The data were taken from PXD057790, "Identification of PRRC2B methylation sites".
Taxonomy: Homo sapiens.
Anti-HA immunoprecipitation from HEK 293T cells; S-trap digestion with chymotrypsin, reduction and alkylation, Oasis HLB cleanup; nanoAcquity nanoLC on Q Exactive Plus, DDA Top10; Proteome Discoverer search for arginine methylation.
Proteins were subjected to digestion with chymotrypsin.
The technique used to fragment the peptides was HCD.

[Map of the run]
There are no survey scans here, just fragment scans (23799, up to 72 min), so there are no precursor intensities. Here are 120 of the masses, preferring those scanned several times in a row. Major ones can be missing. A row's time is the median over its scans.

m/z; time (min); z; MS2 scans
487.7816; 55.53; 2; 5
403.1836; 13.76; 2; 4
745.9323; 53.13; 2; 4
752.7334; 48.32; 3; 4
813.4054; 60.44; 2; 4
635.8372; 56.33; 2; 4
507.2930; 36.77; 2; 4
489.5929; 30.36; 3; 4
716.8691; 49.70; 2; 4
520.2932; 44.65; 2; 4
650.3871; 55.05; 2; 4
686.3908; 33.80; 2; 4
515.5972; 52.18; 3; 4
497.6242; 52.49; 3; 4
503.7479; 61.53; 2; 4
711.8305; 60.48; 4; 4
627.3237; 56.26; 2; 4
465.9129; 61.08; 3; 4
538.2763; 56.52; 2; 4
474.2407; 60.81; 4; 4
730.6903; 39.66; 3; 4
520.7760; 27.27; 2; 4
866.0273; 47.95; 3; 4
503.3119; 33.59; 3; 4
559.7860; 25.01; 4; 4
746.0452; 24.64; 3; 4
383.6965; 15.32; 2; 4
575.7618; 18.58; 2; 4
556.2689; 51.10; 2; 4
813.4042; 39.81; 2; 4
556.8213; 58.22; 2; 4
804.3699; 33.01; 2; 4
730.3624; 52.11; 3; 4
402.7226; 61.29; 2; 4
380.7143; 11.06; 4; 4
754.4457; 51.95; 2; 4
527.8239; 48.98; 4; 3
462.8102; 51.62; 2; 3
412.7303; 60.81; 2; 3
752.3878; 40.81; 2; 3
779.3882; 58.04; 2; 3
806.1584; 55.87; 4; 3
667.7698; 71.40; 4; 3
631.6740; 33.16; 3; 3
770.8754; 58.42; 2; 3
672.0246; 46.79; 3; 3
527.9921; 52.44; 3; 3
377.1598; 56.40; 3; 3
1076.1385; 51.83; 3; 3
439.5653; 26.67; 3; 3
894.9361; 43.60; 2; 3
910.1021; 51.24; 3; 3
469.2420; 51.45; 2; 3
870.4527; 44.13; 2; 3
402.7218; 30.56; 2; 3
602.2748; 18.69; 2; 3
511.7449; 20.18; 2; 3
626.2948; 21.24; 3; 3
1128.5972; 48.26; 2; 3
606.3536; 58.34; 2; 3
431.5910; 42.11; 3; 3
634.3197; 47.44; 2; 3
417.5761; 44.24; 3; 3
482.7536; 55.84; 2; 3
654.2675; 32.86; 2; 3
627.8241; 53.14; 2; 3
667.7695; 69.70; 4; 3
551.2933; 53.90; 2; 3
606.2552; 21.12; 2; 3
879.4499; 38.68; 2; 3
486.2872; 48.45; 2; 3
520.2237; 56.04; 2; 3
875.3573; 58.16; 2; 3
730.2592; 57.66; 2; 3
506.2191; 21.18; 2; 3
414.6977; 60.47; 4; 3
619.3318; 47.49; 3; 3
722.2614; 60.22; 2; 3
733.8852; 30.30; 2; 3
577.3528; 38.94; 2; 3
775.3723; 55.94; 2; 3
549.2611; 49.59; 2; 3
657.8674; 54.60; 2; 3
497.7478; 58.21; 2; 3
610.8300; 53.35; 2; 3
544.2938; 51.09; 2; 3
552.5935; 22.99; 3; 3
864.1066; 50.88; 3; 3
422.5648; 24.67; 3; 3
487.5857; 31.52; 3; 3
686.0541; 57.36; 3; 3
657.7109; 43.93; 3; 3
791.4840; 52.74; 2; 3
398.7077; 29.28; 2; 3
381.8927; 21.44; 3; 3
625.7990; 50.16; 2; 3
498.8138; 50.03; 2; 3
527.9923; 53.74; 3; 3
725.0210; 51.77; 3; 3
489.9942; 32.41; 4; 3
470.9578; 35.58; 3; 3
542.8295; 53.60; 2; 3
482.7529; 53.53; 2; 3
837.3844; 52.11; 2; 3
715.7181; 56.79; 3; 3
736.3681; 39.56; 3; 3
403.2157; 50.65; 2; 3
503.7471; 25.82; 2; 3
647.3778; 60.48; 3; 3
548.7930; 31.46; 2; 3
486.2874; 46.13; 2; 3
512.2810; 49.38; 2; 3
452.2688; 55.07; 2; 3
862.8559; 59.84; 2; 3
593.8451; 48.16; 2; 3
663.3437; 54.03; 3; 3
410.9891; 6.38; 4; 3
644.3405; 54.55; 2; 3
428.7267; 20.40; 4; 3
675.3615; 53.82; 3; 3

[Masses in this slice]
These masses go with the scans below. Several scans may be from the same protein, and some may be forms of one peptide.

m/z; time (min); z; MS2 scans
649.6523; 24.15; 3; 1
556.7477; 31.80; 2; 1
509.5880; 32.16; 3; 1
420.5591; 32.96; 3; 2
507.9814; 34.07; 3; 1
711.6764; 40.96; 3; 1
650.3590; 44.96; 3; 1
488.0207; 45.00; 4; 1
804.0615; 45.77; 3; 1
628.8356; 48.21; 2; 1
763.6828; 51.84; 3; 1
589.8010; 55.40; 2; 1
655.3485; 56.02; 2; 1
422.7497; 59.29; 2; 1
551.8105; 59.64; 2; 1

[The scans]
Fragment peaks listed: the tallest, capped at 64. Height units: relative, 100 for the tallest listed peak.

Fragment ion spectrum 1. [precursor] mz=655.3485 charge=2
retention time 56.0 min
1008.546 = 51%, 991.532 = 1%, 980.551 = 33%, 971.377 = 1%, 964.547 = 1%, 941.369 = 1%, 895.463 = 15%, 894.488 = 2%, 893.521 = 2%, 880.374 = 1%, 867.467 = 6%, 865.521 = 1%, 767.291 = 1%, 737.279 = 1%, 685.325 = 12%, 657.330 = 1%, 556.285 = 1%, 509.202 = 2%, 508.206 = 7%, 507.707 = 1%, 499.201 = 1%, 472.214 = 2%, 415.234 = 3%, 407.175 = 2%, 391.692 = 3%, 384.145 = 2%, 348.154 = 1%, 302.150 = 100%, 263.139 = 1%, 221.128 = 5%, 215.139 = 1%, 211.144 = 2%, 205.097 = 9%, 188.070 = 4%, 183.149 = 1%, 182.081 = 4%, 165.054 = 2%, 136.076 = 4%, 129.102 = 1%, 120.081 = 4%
Top candidate: DRGVGAEPLLPW, 99%
Protein: 5'-3' exoribonuclease 2 (XRN2, Q9H0D6)
Ion assignments: 183.149 -> internal PL-CO | 205.097 -> y1 | 211.144 -> internal PL | 302.150 -> y2 | 391.692 -> b8^2+ | 415.234 -> y3 | 556.285 -> b6 | 657.330 -> a7 | 685.325 -> b7 | 867.467 -> a9 | 895.463 -> b9 | 980.551 -> a10 | 1008.546 -> b10

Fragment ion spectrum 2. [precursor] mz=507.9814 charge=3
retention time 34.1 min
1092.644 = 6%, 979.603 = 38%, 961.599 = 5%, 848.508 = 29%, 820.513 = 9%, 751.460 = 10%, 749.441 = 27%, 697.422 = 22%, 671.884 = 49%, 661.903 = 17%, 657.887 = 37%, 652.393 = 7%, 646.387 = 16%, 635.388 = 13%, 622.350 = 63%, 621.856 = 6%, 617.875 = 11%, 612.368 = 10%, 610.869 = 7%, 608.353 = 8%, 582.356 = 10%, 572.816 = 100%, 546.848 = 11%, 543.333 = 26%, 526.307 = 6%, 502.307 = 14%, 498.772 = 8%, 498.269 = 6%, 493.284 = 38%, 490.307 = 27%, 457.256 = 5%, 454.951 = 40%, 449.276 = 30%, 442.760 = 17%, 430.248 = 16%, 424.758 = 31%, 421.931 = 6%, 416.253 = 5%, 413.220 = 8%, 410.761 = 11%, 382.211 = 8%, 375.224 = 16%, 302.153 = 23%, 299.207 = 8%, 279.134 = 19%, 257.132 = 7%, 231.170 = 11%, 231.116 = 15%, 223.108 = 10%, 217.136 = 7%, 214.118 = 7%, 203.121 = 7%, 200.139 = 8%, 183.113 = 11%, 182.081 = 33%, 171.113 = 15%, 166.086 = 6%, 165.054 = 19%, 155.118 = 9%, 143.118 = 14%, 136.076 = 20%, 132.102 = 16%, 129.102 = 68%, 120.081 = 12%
Top candidate: KAVMLPGARKPAAVL, 99%
Protein: 5'-3' exoribonuclease 2 (XRN2, Q9H0D6)
Ion assignments: 132.102 -> y1 | 183.113 -> b2-NH3 | 200.139 -> b2 | 231.170 -> y2 | 299.207 -> b3 | 302.153 -> internal AVM | 413.220 -> b4-NH3 | 430.248 -> b4 | 490.307 -> y10^2+ | 502.307 -> precursor-NH3^3+ | 526.307 -> b5-NH3 | 543.333 -> b5 | 546.848 -> y11^2+ | 610.869 -> b12^2+ | 612.368 -> y12^2+ | 646.387 -> b13^2+ | 661.903 -> y13^2+ | 697.422 -> y14^2+ | 979.603 -> y10

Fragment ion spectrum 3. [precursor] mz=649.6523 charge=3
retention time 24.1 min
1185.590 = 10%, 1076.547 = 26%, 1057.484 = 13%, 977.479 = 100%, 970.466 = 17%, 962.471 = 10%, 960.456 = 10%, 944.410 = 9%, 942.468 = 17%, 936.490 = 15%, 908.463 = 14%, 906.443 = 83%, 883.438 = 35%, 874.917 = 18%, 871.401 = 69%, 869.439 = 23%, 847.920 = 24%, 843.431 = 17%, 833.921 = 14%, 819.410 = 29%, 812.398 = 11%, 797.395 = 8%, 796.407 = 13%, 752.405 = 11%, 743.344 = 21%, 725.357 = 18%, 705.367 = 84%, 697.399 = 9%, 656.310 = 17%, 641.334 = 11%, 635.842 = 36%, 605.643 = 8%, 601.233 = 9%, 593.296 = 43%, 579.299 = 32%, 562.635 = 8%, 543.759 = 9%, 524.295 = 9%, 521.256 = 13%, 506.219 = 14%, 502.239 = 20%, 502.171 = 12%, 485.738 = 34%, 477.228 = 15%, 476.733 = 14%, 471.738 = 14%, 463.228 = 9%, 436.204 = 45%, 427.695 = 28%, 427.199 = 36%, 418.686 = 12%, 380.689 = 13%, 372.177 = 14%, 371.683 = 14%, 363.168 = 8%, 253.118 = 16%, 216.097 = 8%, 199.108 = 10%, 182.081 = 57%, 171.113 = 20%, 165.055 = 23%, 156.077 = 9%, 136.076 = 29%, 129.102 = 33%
Top candidate: GSRNSPGSQVASNPRQAAY, 99%
Protein: 5'-3' exoribonuclease 2 (XRN2, Q9H0D6)
Ion assignments: 136.076 -> imm. Y | 171.113 -> internal VA | 182.081 -> y1 | 216.097 -> internal SQ | 253.118 -> y2 | 363.168 -> b8-H2O^2+ | 372.177 -> b8^2+ | 427.199 -> b9-H2O^2+ | 427.695 -> b9-NH3^2+ | 436.204 -> b9^2+ | 476.733 -> b10-H2O^2+ | 477.228 -> b10-NH3^2+ | 485.738 -> b10^2+ | 502.239 -> b5 | 521.256 -> b11^2+ | 524.295 -> internal PRQAA | 656.310 -> b7 | 705.367 -> y6 | 743.344 -> b8 | 812.398 -> b16^2+ | 819.410 -> y7 | 847.920 -> b17^2+ | 871.401 -> b9 | 874.917 -> b18-NH3^2+ | 883.438 -> b18^2+ | 906.443 -> y8 | 942.468 -> a10 | 960.456 -> y9-NH3 | 970.466 -> b10 | 977.479 -> y9 | 1076.547 -> y10

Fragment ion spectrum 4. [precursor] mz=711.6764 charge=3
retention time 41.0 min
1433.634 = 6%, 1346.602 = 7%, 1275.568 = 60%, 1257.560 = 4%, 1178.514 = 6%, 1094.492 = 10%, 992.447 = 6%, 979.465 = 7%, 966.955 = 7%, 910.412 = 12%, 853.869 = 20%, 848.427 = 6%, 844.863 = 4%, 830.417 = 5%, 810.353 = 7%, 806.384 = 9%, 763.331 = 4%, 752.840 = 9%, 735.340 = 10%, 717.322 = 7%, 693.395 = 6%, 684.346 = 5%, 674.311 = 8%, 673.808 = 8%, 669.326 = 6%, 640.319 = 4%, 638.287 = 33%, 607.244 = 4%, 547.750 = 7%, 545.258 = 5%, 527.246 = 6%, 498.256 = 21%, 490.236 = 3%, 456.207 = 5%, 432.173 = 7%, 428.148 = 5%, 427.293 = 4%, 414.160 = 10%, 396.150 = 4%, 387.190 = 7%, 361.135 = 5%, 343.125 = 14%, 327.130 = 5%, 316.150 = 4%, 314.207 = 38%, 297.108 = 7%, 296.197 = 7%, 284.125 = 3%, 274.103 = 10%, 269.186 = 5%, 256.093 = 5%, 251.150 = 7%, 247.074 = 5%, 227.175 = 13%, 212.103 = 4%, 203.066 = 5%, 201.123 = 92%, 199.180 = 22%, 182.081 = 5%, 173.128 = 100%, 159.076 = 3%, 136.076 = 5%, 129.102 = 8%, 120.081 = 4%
Top candidate: TVILSDASAPGEGEHKIMDY, 99%
Protein: 5'-3' exoribonuclease 2 (XRN2, Q9H0D6)
Ion assignments: 136.076 -> imm. Y | 159.076 -> internal AS | 173.128 -> a2 | 182.081 -> y1 | 199.180 -> internal IL-CO | 201.123 -> b2 | 203.066 -> internal SD | 227.175 -> internal IL | 247.074 -> internal MD | 256.093 -> internal SDA-H2O | 274.103 -> internal SDA | 284.125 -> internal PGE | 296.197 -> b3-H2O | 297.108 -> y2 | 314.207 -> b3 | 316.150 -> internal LSD | 361.135 -> internal SDAS | 387.190 -> internal LSDA | 427.293 -> b4 | 428.148 -> y3 | 607.244 -> internal PGEGEH | 638.287 -> y11^2+ | 669.326 -> y5 | 673.808 -> y12^2+ | 674.311 -> y12^2+ 13C | 717.322 -> y13^2+ | 752.840 -> y14^2+ | 806.384 -> y6 | 810.353 -> y15^2+ | 844.863 -> y16-H2O^2+ | 853.869 -> y16^2+ | 910.412 -> y17^2+ | 966.955 -> y18^2+ | 992.447 -> y8 | 1178.514 -> y10 | 1257.560 -> y11-H2O | 1275.568 -> y11 | 1346.602 -> y12 | 1433.634 -> y13

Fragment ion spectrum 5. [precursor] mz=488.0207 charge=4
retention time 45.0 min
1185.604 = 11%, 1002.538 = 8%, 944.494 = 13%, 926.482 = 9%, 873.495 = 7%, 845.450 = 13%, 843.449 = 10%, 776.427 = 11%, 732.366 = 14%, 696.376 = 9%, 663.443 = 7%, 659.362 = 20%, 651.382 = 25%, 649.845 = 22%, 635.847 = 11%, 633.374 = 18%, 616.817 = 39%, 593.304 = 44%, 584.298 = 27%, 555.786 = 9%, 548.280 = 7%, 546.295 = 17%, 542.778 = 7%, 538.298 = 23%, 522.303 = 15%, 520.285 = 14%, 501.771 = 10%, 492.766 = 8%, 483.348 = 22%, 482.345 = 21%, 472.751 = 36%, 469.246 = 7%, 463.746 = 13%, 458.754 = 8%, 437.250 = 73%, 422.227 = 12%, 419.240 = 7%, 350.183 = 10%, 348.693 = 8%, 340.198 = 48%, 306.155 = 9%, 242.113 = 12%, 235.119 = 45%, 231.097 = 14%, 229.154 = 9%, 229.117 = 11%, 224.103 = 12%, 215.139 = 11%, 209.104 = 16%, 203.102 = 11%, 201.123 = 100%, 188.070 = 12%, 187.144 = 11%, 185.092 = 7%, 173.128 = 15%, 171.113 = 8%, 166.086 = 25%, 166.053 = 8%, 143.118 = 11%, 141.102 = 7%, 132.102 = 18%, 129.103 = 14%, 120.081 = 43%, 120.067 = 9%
Top candidate: KRDQPAFTPSGILTPHAL, 99%
Protein: 5'-3' exoribonuclease 2 (XRN2, Q9H0D6)
Ion assignments: 120.081 -> imm. F | 132.102 -> y1 | 143.118 -> internal GI-CO | 171.113 -> internal GI | 185.092 -> internal PS | 187.144 -> internal LT-CO | 209.104 -> internal HA | 215.139 -> internal LT | 224.103 -> internal PSG-H2O | 235.119 -> internal PH | 242.113 -> internal PSG | 306.155 -> internal PHA | 340.198 -> y3 | 348.693 -> b6^2+ | 419.240 -> y4-H2O | 422.227 -> b7^2+ | 437.250 -> y4 | 463.746 -> b8-H2O^2+ | 472.751 -> b8^2+ | 520.285 -> y5-H2O | 538.298 -> y5 | 555.786 -> b10-H2O^2+ | 584.298 -> b11-H2O^2+ | 593.304 -> b11^2+ | 633.374 -> y6-H2O | 649.845 -> b12^2+ | 651.382 -> y6 | 696.376 -> b6 | 843.449 -> b7 | 926.482 -> b8-H2O | 944.494 -> b8 | 1185.604 -> b11

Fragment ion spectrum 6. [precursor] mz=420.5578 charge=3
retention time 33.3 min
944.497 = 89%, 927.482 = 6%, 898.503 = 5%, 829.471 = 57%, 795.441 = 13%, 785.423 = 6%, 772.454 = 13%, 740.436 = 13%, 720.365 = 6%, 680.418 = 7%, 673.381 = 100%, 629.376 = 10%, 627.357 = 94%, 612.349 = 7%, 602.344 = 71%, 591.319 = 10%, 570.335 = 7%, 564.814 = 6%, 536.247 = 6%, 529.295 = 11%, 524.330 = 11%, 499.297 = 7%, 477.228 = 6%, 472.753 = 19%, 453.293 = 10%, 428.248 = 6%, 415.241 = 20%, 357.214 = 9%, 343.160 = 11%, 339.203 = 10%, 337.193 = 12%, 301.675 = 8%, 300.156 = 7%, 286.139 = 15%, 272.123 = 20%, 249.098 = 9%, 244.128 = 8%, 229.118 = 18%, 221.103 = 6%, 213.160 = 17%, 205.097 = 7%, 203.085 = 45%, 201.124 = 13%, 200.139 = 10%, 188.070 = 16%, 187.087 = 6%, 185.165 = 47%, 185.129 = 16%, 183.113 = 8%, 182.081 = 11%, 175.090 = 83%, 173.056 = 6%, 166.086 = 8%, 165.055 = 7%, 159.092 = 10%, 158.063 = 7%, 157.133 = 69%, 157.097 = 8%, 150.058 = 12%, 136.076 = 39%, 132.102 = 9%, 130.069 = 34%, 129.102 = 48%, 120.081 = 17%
Top candidate: MAIDGVAPRAKM, 99%
Protein: 5'-3' exoribonuclease 2 (XRN2, Q9H0D6)
Ion assignments: 129.102 -> internal GV-CO | 150.058 -> y1 | 157.097 -> internal GV | 157.133 -> internal AI-CO | 173.056 -> internal DG | 175.090 -> a2 | 185.129 -> internal AI | 200.139 -> internal AK | 201.124 -> internal ID-CO | 203.085 -> b2 | 229.118 -> internal ID | 272.123 -> internal DGV | 286.139 -> internal IDG | 300.156 -> internal AID | 301.675 -> y5^2+ | 337.193 -> y6^2+ | 343.160 -> internal DGVA | 415.241 -> y8^2+ | 453.293 -> internal PRAK | 472.753 -> y9^2+ | 529.295 -> y10^2+ | 564.814 -> y11^2+ | 602.344 -> y5 | 673.381 -> y6 | 772.454 -> y7 | 829.471 -> y8 | 944.497 -> y9

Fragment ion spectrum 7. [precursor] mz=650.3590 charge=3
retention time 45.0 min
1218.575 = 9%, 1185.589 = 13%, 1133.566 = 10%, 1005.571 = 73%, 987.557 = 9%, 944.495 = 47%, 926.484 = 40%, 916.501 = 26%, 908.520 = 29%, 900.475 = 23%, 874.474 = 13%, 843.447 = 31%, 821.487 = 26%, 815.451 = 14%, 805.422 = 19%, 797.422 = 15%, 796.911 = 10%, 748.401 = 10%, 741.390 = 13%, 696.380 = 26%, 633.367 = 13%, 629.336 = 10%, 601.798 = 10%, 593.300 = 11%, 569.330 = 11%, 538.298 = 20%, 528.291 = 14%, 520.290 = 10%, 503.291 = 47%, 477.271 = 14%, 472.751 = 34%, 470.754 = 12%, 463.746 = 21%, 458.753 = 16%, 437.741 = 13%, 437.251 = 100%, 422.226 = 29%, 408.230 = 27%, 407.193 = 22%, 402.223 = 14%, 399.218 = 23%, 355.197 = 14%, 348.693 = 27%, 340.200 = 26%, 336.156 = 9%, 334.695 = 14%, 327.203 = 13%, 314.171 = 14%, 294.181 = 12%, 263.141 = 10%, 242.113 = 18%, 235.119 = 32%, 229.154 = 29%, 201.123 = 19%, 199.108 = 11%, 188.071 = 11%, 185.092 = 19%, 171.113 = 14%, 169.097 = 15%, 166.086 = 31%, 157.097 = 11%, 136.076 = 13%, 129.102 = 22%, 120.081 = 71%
Same neutral mass as scan 5, at another charge and at about the same time. The peaks in common include scan 5's b7, b7^2+, b8, b8^2+, b11^2+, y3, y4 and y5.
Top candidate: KRDQPAFTPSGILTPHAL, 99%
Protein: 5'-3' exoribonuclease 2 (XRN2, Q9H0D6)
Ion assignments: 120.081 -> imm. F | 157.097 -> internal PS-CO | 169.097 -> internal PA | 171.113 -> internal GI | 185.092 -> internal PS | 199.108 -> internal TP | 235.119 -> internal PH | 242.113 -> internal PSG | 340.200 -> y3 | 348.693 -> b6^2+ | 355.197 -> internal PSGI | 422.226 -> b7^2+ | 437.251 -> y4 | 463.746 -> b8-H2O^2+ | 472.751 -> b8^2+ | 503.291 -> y10^2+ | 520.290 -> y5-H2O | 528.291 -> b4 | 538.298 -> y5 | 569.330 -> internal PSGILT | 593.300 -> b11^2+ | 633.367 -> y6-H2O | 696.380 -> b6 | 748.401 -> b14-NH3^2+ | 815.451 -> a7 | 821.487 -> y8 | 843.447 -> b7 | 900.475 -> b17-H2O^2+ | 908.520 -> y9 | 916.501 -> a8 | 926.484 -> b8-H2O | 944.495 -> b8 | 987.557 -> y10-H2O | 1005.571 -> y10

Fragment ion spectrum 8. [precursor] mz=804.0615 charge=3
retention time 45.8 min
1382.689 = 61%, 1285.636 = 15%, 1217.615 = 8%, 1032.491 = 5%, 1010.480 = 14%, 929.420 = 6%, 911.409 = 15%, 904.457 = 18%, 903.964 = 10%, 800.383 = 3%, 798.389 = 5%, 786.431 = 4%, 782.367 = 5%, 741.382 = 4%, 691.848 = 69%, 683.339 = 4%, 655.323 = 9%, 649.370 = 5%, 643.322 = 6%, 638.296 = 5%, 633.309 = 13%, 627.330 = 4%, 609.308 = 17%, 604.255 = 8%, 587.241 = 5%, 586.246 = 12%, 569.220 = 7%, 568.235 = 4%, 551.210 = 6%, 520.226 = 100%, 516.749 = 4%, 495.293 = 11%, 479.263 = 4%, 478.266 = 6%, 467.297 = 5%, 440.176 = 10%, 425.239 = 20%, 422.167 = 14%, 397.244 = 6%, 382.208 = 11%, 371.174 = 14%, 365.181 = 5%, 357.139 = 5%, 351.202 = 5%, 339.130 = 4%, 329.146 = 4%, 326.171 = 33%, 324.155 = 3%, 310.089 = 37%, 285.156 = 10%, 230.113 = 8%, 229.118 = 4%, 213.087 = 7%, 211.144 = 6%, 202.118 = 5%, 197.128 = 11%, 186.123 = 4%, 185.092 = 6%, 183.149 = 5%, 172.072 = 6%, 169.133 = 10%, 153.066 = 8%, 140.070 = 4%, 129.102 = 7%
Top candidate: QTGSTEPVEVPPELC[Carbamidomethyl]HGIQGKF, 90%
Protein: 5'-3' exoribonuclease 2 (XRN2, Q9H0D6)
Ion assignments: 202.118 -> a2 | 213.087 -> b2-NH3 | 230.113 -> b2 | 324.155 -> internal PPE | 326.171 -> internal EPV | 351.202 -> y3 | 357.139 -> b4-NH3 | 425.239 -> internal PVEV | 479.263 -> y4 | 586.246 -> b6-H2O | 604.255 -> b6 | 643.322 -> y11^2+ | 649.370 -> y6 | 683.339 -> y12-NH3^2+ | 691.848 -> y12^2+ | 741.382 -> y13^2+ | 782.367 -> b8-H2O | 786.431 -> y7 | 798.389 -> precursor-NH3^3+ | 800.383 -> b8 | 903.964 -> y16^2+ | 911.409 -> b9-H2O | 929.420 -> b9 | 1010.480 -> b10-H2O | 1285.636 -> y11 | 1382.689 -> y12

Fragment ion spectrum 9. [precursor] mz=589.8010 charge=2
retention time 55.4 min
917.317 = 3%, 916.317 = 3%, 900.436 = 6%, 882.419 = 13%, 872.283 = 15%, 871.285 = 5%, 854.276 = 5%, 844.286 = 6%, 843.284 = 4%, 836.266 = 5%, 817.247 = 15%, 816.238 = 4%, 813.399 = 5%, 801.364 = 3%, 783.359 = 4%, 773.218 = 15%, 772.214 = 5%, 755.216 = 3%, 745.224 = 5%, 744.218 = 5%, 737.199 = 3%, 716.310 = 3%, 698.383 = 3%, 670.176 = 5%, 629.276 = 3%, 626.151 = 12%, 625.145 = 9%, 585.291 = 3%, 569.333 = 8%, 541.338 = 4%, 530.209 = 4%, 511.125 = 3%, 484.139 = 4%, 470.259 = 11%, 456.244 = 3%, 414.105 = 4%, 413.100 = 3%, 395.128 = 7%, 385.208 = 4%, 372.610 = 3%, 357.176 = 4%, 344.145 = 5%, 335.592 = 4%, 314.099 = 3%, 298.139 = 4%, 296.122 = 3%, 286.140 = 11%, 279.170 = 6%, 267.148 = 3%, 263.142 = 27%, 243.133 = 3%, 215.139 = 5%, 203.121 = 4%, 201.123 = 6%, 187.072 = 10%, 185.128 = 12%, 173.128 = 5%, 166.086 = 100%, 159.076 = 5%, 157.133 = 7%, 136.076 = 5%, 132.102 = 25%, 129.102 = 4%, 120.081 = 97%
Top candidate: LAVGEVEDSIF, 99%
Protein: 5'-3' exoribonuclease 2 (XRN2, Q9H0D6)
Ion assignments: 120.081 -> imm. F | 157.133 -> a2 | 159.076 -> internal GE-CO | 166.086 -> y1 | 173.128 -> internal SI-CO | 185.128 -> b2 | 187.072 -> internal GE | 201.123 -> internal SI | 279.170 -> y2 | 286.140 -> internal VGE | 344.145 -> internal VED | 357.176 -> internal AVGE | 385.208 -> internal VGEV | 470.259 -> b5 | 541.338 -> a6 | 569.333 -> b6 | 698.383 -> b7 | 813.399 -> b8 | 882.419 -> b9-H2O | 900.436 -> b9

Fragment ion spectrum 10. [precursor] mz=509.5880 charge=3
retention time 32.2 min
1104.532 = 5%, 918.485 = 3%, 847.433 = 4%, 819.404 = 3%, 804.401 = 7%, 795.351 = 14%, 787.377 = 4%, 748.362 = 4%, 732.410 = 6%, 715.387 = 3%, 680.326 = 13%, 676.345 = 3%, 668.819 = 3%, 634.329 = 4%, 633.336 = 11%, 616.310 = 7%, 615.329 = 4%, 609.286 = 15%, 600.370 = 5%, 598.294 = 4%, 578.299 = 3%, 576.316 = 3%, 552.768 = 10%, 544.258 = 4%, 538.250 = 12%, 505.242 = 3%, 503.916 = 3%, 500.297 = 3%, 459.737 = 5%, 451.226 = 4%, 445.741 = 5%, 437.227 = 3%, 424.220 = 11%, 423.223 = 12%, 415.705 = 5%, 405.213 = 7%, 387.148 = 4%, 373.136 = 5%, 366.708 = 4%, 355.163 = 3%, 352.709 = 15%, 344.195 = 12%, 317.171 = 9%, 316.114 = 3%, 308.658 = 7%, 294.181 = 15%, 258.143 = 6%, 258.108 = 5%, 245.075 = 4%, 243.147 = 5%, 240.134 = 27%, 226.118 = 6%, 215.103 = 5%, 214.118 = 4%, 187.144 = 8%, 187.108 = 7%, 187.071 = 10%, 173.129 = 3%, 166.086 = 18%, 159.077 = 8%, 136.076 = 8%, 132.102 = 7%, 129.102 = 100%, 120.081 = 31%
Top candidate: KNKFDVDAADEKF, 99%
Protein: 5'-3' exoribonuclease 2 (XRN2, Q9H0D6)
Ion assignments: 120.081 -> imm. F | 159.077 -> internal DA-CO | 166.086 -> y1 | 187.071 -> internal DA | 187.108 -> internal DV-CO | 215.103 -> internal DV | 226.118 -> b2-NH3 | 240.134 -> internal EK-H2O | 243.147 -> b2 | 245.075 -> internal DE | 258.108 -> internal DAA | 258.143 -> internal EK | 294.181 -> y2 | 308.658 -> b5-NH3^2+ | 316.114 -> internal ADE | 317.171 -> b5^2+ | 366.708 -> b6^2+ | 373.136 -> internal DAAD | 405.213 -> y3-H2O | 415.705 -> b7-NH3^2+ | 423.223 -> y3 | 424.220 -> b7^2+ | 451.226 -> b8-NH3^2+ | 459.737 -> b8^2+ | 500.297 -> b4-H2O | 503.916 -> precursor-NH3^3+ | 505.242 -> internal NKFD | 538.250 -> y4 | 544.258 -> b10-NH3^2+ | 552.768 -> b10^2+ | 609.286 -> y5 | 615.329 -> b5-H2O | 616.310 -> b5-NH3 | 633.336 -> b5 | 680.326 -> y6 | 715.387 -> b6-NH3 | 732.410 -> b6 | 795.351 -> y7 | 847.433 -> b7 | 1104.532 -> b10

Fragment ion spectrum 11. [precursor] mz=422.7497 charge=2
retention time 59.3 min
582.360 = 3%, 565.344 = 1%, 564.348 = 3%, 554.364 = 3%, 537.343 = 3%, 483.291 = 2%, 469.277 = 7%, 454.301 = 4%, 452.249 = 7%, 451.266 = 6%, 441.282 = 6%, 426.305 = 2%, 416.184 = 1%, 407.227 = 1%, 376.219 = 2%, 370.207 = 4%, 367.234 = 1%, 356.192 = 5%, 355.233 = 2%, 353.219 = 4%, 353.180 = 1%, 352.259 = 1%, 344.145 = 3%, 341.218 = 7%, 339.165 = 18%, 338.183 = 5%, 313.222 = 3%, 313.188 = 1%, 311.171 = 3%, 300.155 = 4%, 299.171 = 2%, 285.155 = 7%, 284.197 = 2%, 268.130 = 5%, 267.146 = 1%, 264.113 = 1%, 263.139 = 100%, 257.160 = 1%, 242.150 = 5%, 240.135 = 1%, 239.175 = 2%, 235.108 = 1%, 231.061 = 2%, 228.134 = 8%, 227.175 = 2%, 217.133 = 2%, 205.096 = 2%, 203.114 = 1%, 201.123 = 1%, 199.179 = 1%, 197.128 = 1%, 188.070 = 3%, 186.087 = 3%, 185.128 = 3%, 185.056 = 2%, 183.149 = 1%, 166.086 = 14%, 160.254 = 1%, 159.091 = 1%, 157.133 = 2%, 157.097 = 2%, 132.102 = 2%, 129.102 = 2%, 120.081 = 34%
Top candidate: QGVALLPF, 99%
Protein: 5'-3' exoribonuclease 2 (XRN2, Q9H0D6)
Ion assignments: 120.081 -> imm. F | 129.102 -> internal GV-CO | 157.097 -> internal GV | 157.133 -> internal AL-CO | 166.086 -> y1 | 185.128 -> internal AL | 186.087 -> b2 | 199.179 -> internal LL-CO | 227.175 -> internal LL | 228.134 -> internal GVA | 257.160 -> a3 | 263.139 -> y2 | 267.146 -> b3-H2O | 268.130 -> b3-NH3 | 284.197 -> internal VAL | 285.155 -> b3 | 338.183 -> b4-H2O | 339.165 -> b4-NH3 | 341.218 -> internal GVAL | 356.192 -> b4 | 376.219 -> y3 | 441.282 -> a5 | 451.266 -> b5-H2O | 452.249 -> b5-NH3 | 469.277 -> b5 | 554.364 -> a6 | 564.348 -> b6-H2O | 582.360 -> b6

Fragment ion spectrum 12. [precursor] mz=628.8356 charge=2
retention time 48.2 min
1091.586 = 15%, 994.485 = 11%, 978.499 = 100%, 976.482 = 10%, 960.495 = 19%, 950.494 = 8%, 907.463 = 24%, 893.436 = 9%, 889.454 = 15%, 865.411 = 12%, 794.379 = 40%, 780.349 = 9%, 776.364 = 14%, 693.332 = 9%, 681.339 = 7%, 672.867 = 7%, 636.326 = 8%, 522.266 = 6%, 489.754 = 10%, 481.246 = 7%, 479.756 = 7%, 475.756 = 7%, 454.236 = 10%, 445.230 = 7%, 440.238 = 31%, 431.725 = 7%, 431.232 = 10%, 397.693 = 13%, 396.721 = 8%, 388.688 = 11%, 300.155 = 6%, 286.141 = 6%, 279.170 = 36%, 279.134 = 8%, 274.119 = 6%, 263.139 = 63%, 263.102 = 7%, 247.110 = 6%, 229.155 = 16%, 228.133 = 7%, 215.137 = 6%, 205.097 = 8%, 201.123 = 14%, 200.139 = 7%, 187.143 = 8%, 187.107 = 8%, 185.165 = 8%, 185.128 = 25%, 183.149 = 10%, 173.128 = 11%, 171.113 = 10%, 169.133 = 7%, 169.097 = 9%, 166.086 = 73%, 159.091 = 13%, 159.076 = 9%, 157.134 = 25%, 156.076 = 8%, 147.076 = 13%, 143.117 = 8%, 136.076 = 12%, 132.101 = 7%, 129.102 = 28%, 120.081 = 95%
Top candidate: SPISHGNTIALF, 98%
Protein: Ribosome quality control complex subunit TCF25 (TCF25, Q9BQ70)
Ion assignments: 120.081 -> imm. F | 157.134 -> internal IA-CO | 166.086 -> y1 | 173.128 -> internal IS-CO | 185.128 -> internal IA | 187.143 -> internal TI-CO | 201.123 -> internal IS | 215.137 -> internal TI | 279.170 -> y2 | 388.688 -> b8-H2O^2+ | 397.693 -> b8^2+ | 445.230 -> b9-H2O^2+ | 454.236 -> b9^2+ | 481.246 -> b10-NH3^2+ | 489.754 -> b10^2+ | 522.266 -> b5 | 693.332 -> b7 | 776.364 -> b8-H2O | 794.379 -> b8 | 889.454 -> b9-H2O | 907.463 -> b9 | 960.495 -> b10-H2O | 978.499 -> b10 | 1091.586 -> b11

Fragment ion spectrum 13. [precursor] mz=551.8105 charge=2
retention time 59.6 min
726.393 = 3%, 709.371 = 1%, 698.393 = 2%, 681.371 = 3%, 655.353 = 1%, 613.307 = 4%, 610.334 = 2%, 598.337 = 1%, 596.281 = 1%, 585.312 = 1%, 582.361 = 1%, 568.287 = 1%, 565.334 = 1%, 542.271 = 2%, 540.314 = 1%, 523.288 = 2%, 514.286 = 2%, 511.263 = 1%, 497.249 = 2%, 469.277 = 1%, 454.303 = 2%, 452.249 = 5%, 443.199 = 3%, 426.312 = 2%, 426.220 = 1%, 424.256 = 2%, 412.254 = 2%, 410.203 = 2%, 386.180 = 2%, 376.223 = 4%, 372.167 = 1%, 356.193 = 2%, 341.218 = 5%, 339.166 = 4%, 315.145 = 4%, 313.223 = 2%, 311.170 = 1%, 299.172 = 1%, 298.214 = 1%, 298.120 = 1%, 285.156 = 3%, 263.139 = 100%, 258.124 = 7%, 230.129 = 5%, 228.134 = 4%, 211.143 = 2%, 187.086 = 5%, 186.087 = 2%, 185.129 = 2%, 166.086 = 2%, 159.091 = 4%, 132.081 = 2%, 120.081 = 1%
Top candidate: AWQGVALLPF selected as M+1, 99%
Protein: 5'-3' exoribonuclease 2 (XRN2, Q9H0D6)
Ion assignments: 120.081 -> imm. F | 159.091 -> imm. W | 166.086 -> y1 | 185.129 -> internal AL | 186.087 -> internal QG | 211.143 -> internal LP | 228.134 -> internal GVA | 230.129 -> a2 | 258.124 -> b2 | 263.139 -> y2 | 285.156 -> internal QGV | 298.214 -> internal ALL | 315.145 -> internal WQ | 341.218 -> internal GVAL | 356.193 -> internal QGVA | 372.167 -> internal WQG | 376.223 -> y3 | 386.180 -> b3 | 443.199 -> b4 | 542.271 -> b5 | 585.312 -> a6 | 596.281 -> b6-NH3 | 613.307 -> b6 | 698.393 -> a7 | 709.371 -> b7-NH3 | 726.393 -> b7

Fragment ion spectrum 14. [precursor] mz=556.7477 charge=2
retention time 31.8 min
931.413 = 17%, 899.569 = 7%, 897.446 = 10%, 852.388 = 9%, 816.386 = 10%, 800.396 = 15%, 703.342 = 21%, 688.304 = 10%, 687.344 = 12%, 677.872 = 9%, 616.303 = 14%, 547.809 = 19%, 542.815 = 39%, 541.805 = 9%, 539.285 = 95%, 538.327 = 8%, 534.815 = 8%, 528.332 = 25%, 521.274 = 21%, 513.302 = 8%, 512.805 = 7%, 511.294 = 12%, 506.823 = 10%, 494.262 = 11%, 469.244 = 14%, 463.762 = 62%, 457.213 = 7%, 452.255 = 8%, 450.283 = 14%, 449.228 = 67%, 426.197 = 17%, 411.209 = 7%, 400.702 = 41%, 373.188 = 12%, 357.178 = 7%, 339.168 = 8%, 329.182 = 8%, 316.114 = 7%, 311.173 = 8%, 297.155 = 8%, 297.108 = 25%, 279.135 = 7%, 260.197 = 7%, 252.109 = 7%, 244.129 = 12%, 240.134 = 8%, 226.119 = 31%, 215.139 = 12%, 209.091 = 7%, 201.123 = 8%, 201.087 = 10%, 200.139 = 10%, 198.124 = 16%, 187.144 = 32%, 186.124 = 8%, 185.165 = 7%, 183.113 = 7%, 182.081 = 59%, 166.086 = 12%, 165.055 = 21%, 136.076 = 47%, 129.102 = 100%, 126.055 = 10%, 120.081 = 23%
Top candidate: KDPQFAEDY, 99%
Protein: 5'-3' exoribonuclease 2 (XRN2, Q9H0D6)
Ion assignments: 120.081 -> imm. F | 136.076 -> imm. Y | 182.081 -> y1 | 226.119 -> b2-H2O | 244.129 -> b2 | 297.108 -> y2 | 316.114 -> internal AED | 373.188 -> internal PQF | 469.244 -> b4 | 616.303 -> b5 | 687.344 -> b6 | 816.386 -> b7 | 931.413 -> b8

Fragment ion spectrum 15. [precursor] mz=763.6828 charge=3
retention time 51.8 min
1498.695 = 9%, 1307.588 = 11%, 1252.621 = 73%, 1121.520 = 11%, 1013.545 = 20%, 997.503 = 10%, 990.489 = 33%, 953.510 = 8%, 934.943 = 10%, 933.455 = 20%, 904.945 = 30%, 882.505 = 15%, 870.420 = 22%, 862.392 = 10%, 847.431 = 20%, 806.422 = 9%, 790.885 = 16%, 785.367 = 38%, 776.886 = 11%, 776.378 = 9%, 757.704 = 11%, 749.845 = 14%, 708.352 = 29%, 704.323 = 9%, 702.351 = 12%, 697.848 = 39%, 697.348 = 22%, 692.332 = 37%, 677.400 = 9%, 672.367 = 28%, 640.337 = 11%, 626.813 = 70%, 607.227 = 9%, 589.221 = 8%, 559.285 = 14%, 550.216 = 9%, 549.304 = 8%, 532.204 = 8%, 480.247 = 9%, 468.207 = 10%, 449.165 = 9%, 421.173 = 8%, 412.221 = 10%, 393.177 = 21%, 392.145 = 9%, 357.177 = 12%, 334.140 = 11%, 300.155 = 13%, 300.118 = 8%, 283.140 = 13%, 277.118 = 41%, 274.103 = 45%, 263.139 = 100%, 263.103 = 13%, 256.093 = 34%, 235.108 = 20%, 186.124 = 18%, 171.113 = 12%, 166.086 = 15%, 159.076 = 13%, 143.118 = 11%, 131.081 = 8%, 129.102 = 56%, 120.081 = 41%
Top candidate: ASDFEGIADMPSDFEKGTKPF, 99%
Protein: 5'-3' exoribonuclease 2 (XRN2, Q9H0D6)
Ion assignments: 120.081 -> imm. F | 131.081 -> a2 | 143.118 -> internal GI-CO | 159.076 -> b2 | 166.086 -> y1 | 171.113 -> internal GI | 186.124 -> internal KG | 235.108 -> internal DF-CO | 256.093 -> b3-H2O | 263.103 -> internal DF | 263.139 -> y2 | 274.103 -> b3 | 277.118 -> internal FE | 300.118 -> internal PSD | 300.155 -> internal EGI | 334.140 -> internal FEG | 357.177 -> internal GIAD | 392.145 -> internal DFE | 393.177 -> a4 | 421.173 -> b4 | 449.165 -> internal DFEG | 532.204 -> b5-H2O | 549.304 -> y5 | 550.216 -> b5 | 589.221 -> b6-H2O | 607.227 -> b6 | 626.813 -> y11^2+ | 677.400 -> y6 | 692.332 -> y12^2+ | 704.323 -> internal PSDFEK | 749.845 -> y13^2+ | 785.367 -> y14^2+ | 870.420 -> y16^2+ | 934.943 -> y17^2+ | 953.510 -> y8 | 1252.621 -> y11 | 1498.695 -> y13

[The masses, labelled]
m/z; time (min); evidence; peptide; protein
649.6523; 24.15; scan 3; GSRNSPGSQVASNPRQAAY; XRN2
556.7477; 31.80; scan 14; KDPQFAEDY; XRN2
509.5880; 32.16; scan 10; KNKFDVDAADEKF; XRN2
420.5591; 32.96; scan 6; MAIDGVAPRAKM; XRN2
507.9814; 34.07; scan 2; KAVMLPGARKPAAVL; XRN2
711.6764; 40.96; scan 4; TVILSDASAPGEGEHKIMDY; XRN2
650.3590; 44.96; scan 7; KRDQPAFTPSGILTPHAL; XRN2
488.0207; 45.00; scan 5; KRDQPAFTPSGILTPHAL; XRN2
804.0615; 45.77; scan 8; QTGSTEPVEVPPELC[Carbamidomethyl]HGIQGKF; XRN2
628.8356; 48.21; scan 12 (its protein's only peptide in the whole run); SPISHGNTIALF; TCF25 (rests on one peptide)
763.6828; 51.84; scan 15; ASDFEGIADMPSDFEKGTKPF; XRN2
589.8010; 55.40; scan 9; LAVGEVEDSIF; XRN2
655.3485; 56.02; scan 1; DRGVGAEPLLPW; XRN2
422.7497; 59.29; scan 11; QGVALLPF; XRN2
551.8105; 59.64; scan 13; AWQGVALLPF selected as M+1; XRN2

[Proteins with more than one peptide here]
- Scans 1, 2, 3, 4, 5, 6, 7, 8, 9, 10, 11, 13, 14 and 15: 13 peptides of 5'-3' exoribonuclease 2 (XRN2, Q9H0D6). These scans cover residues 100-111, 192-211, 394-404, 426-462, 522-534, 572-592, 643-652, 701-722, 756-764, 767-781 and 882-893 of its 950 residues.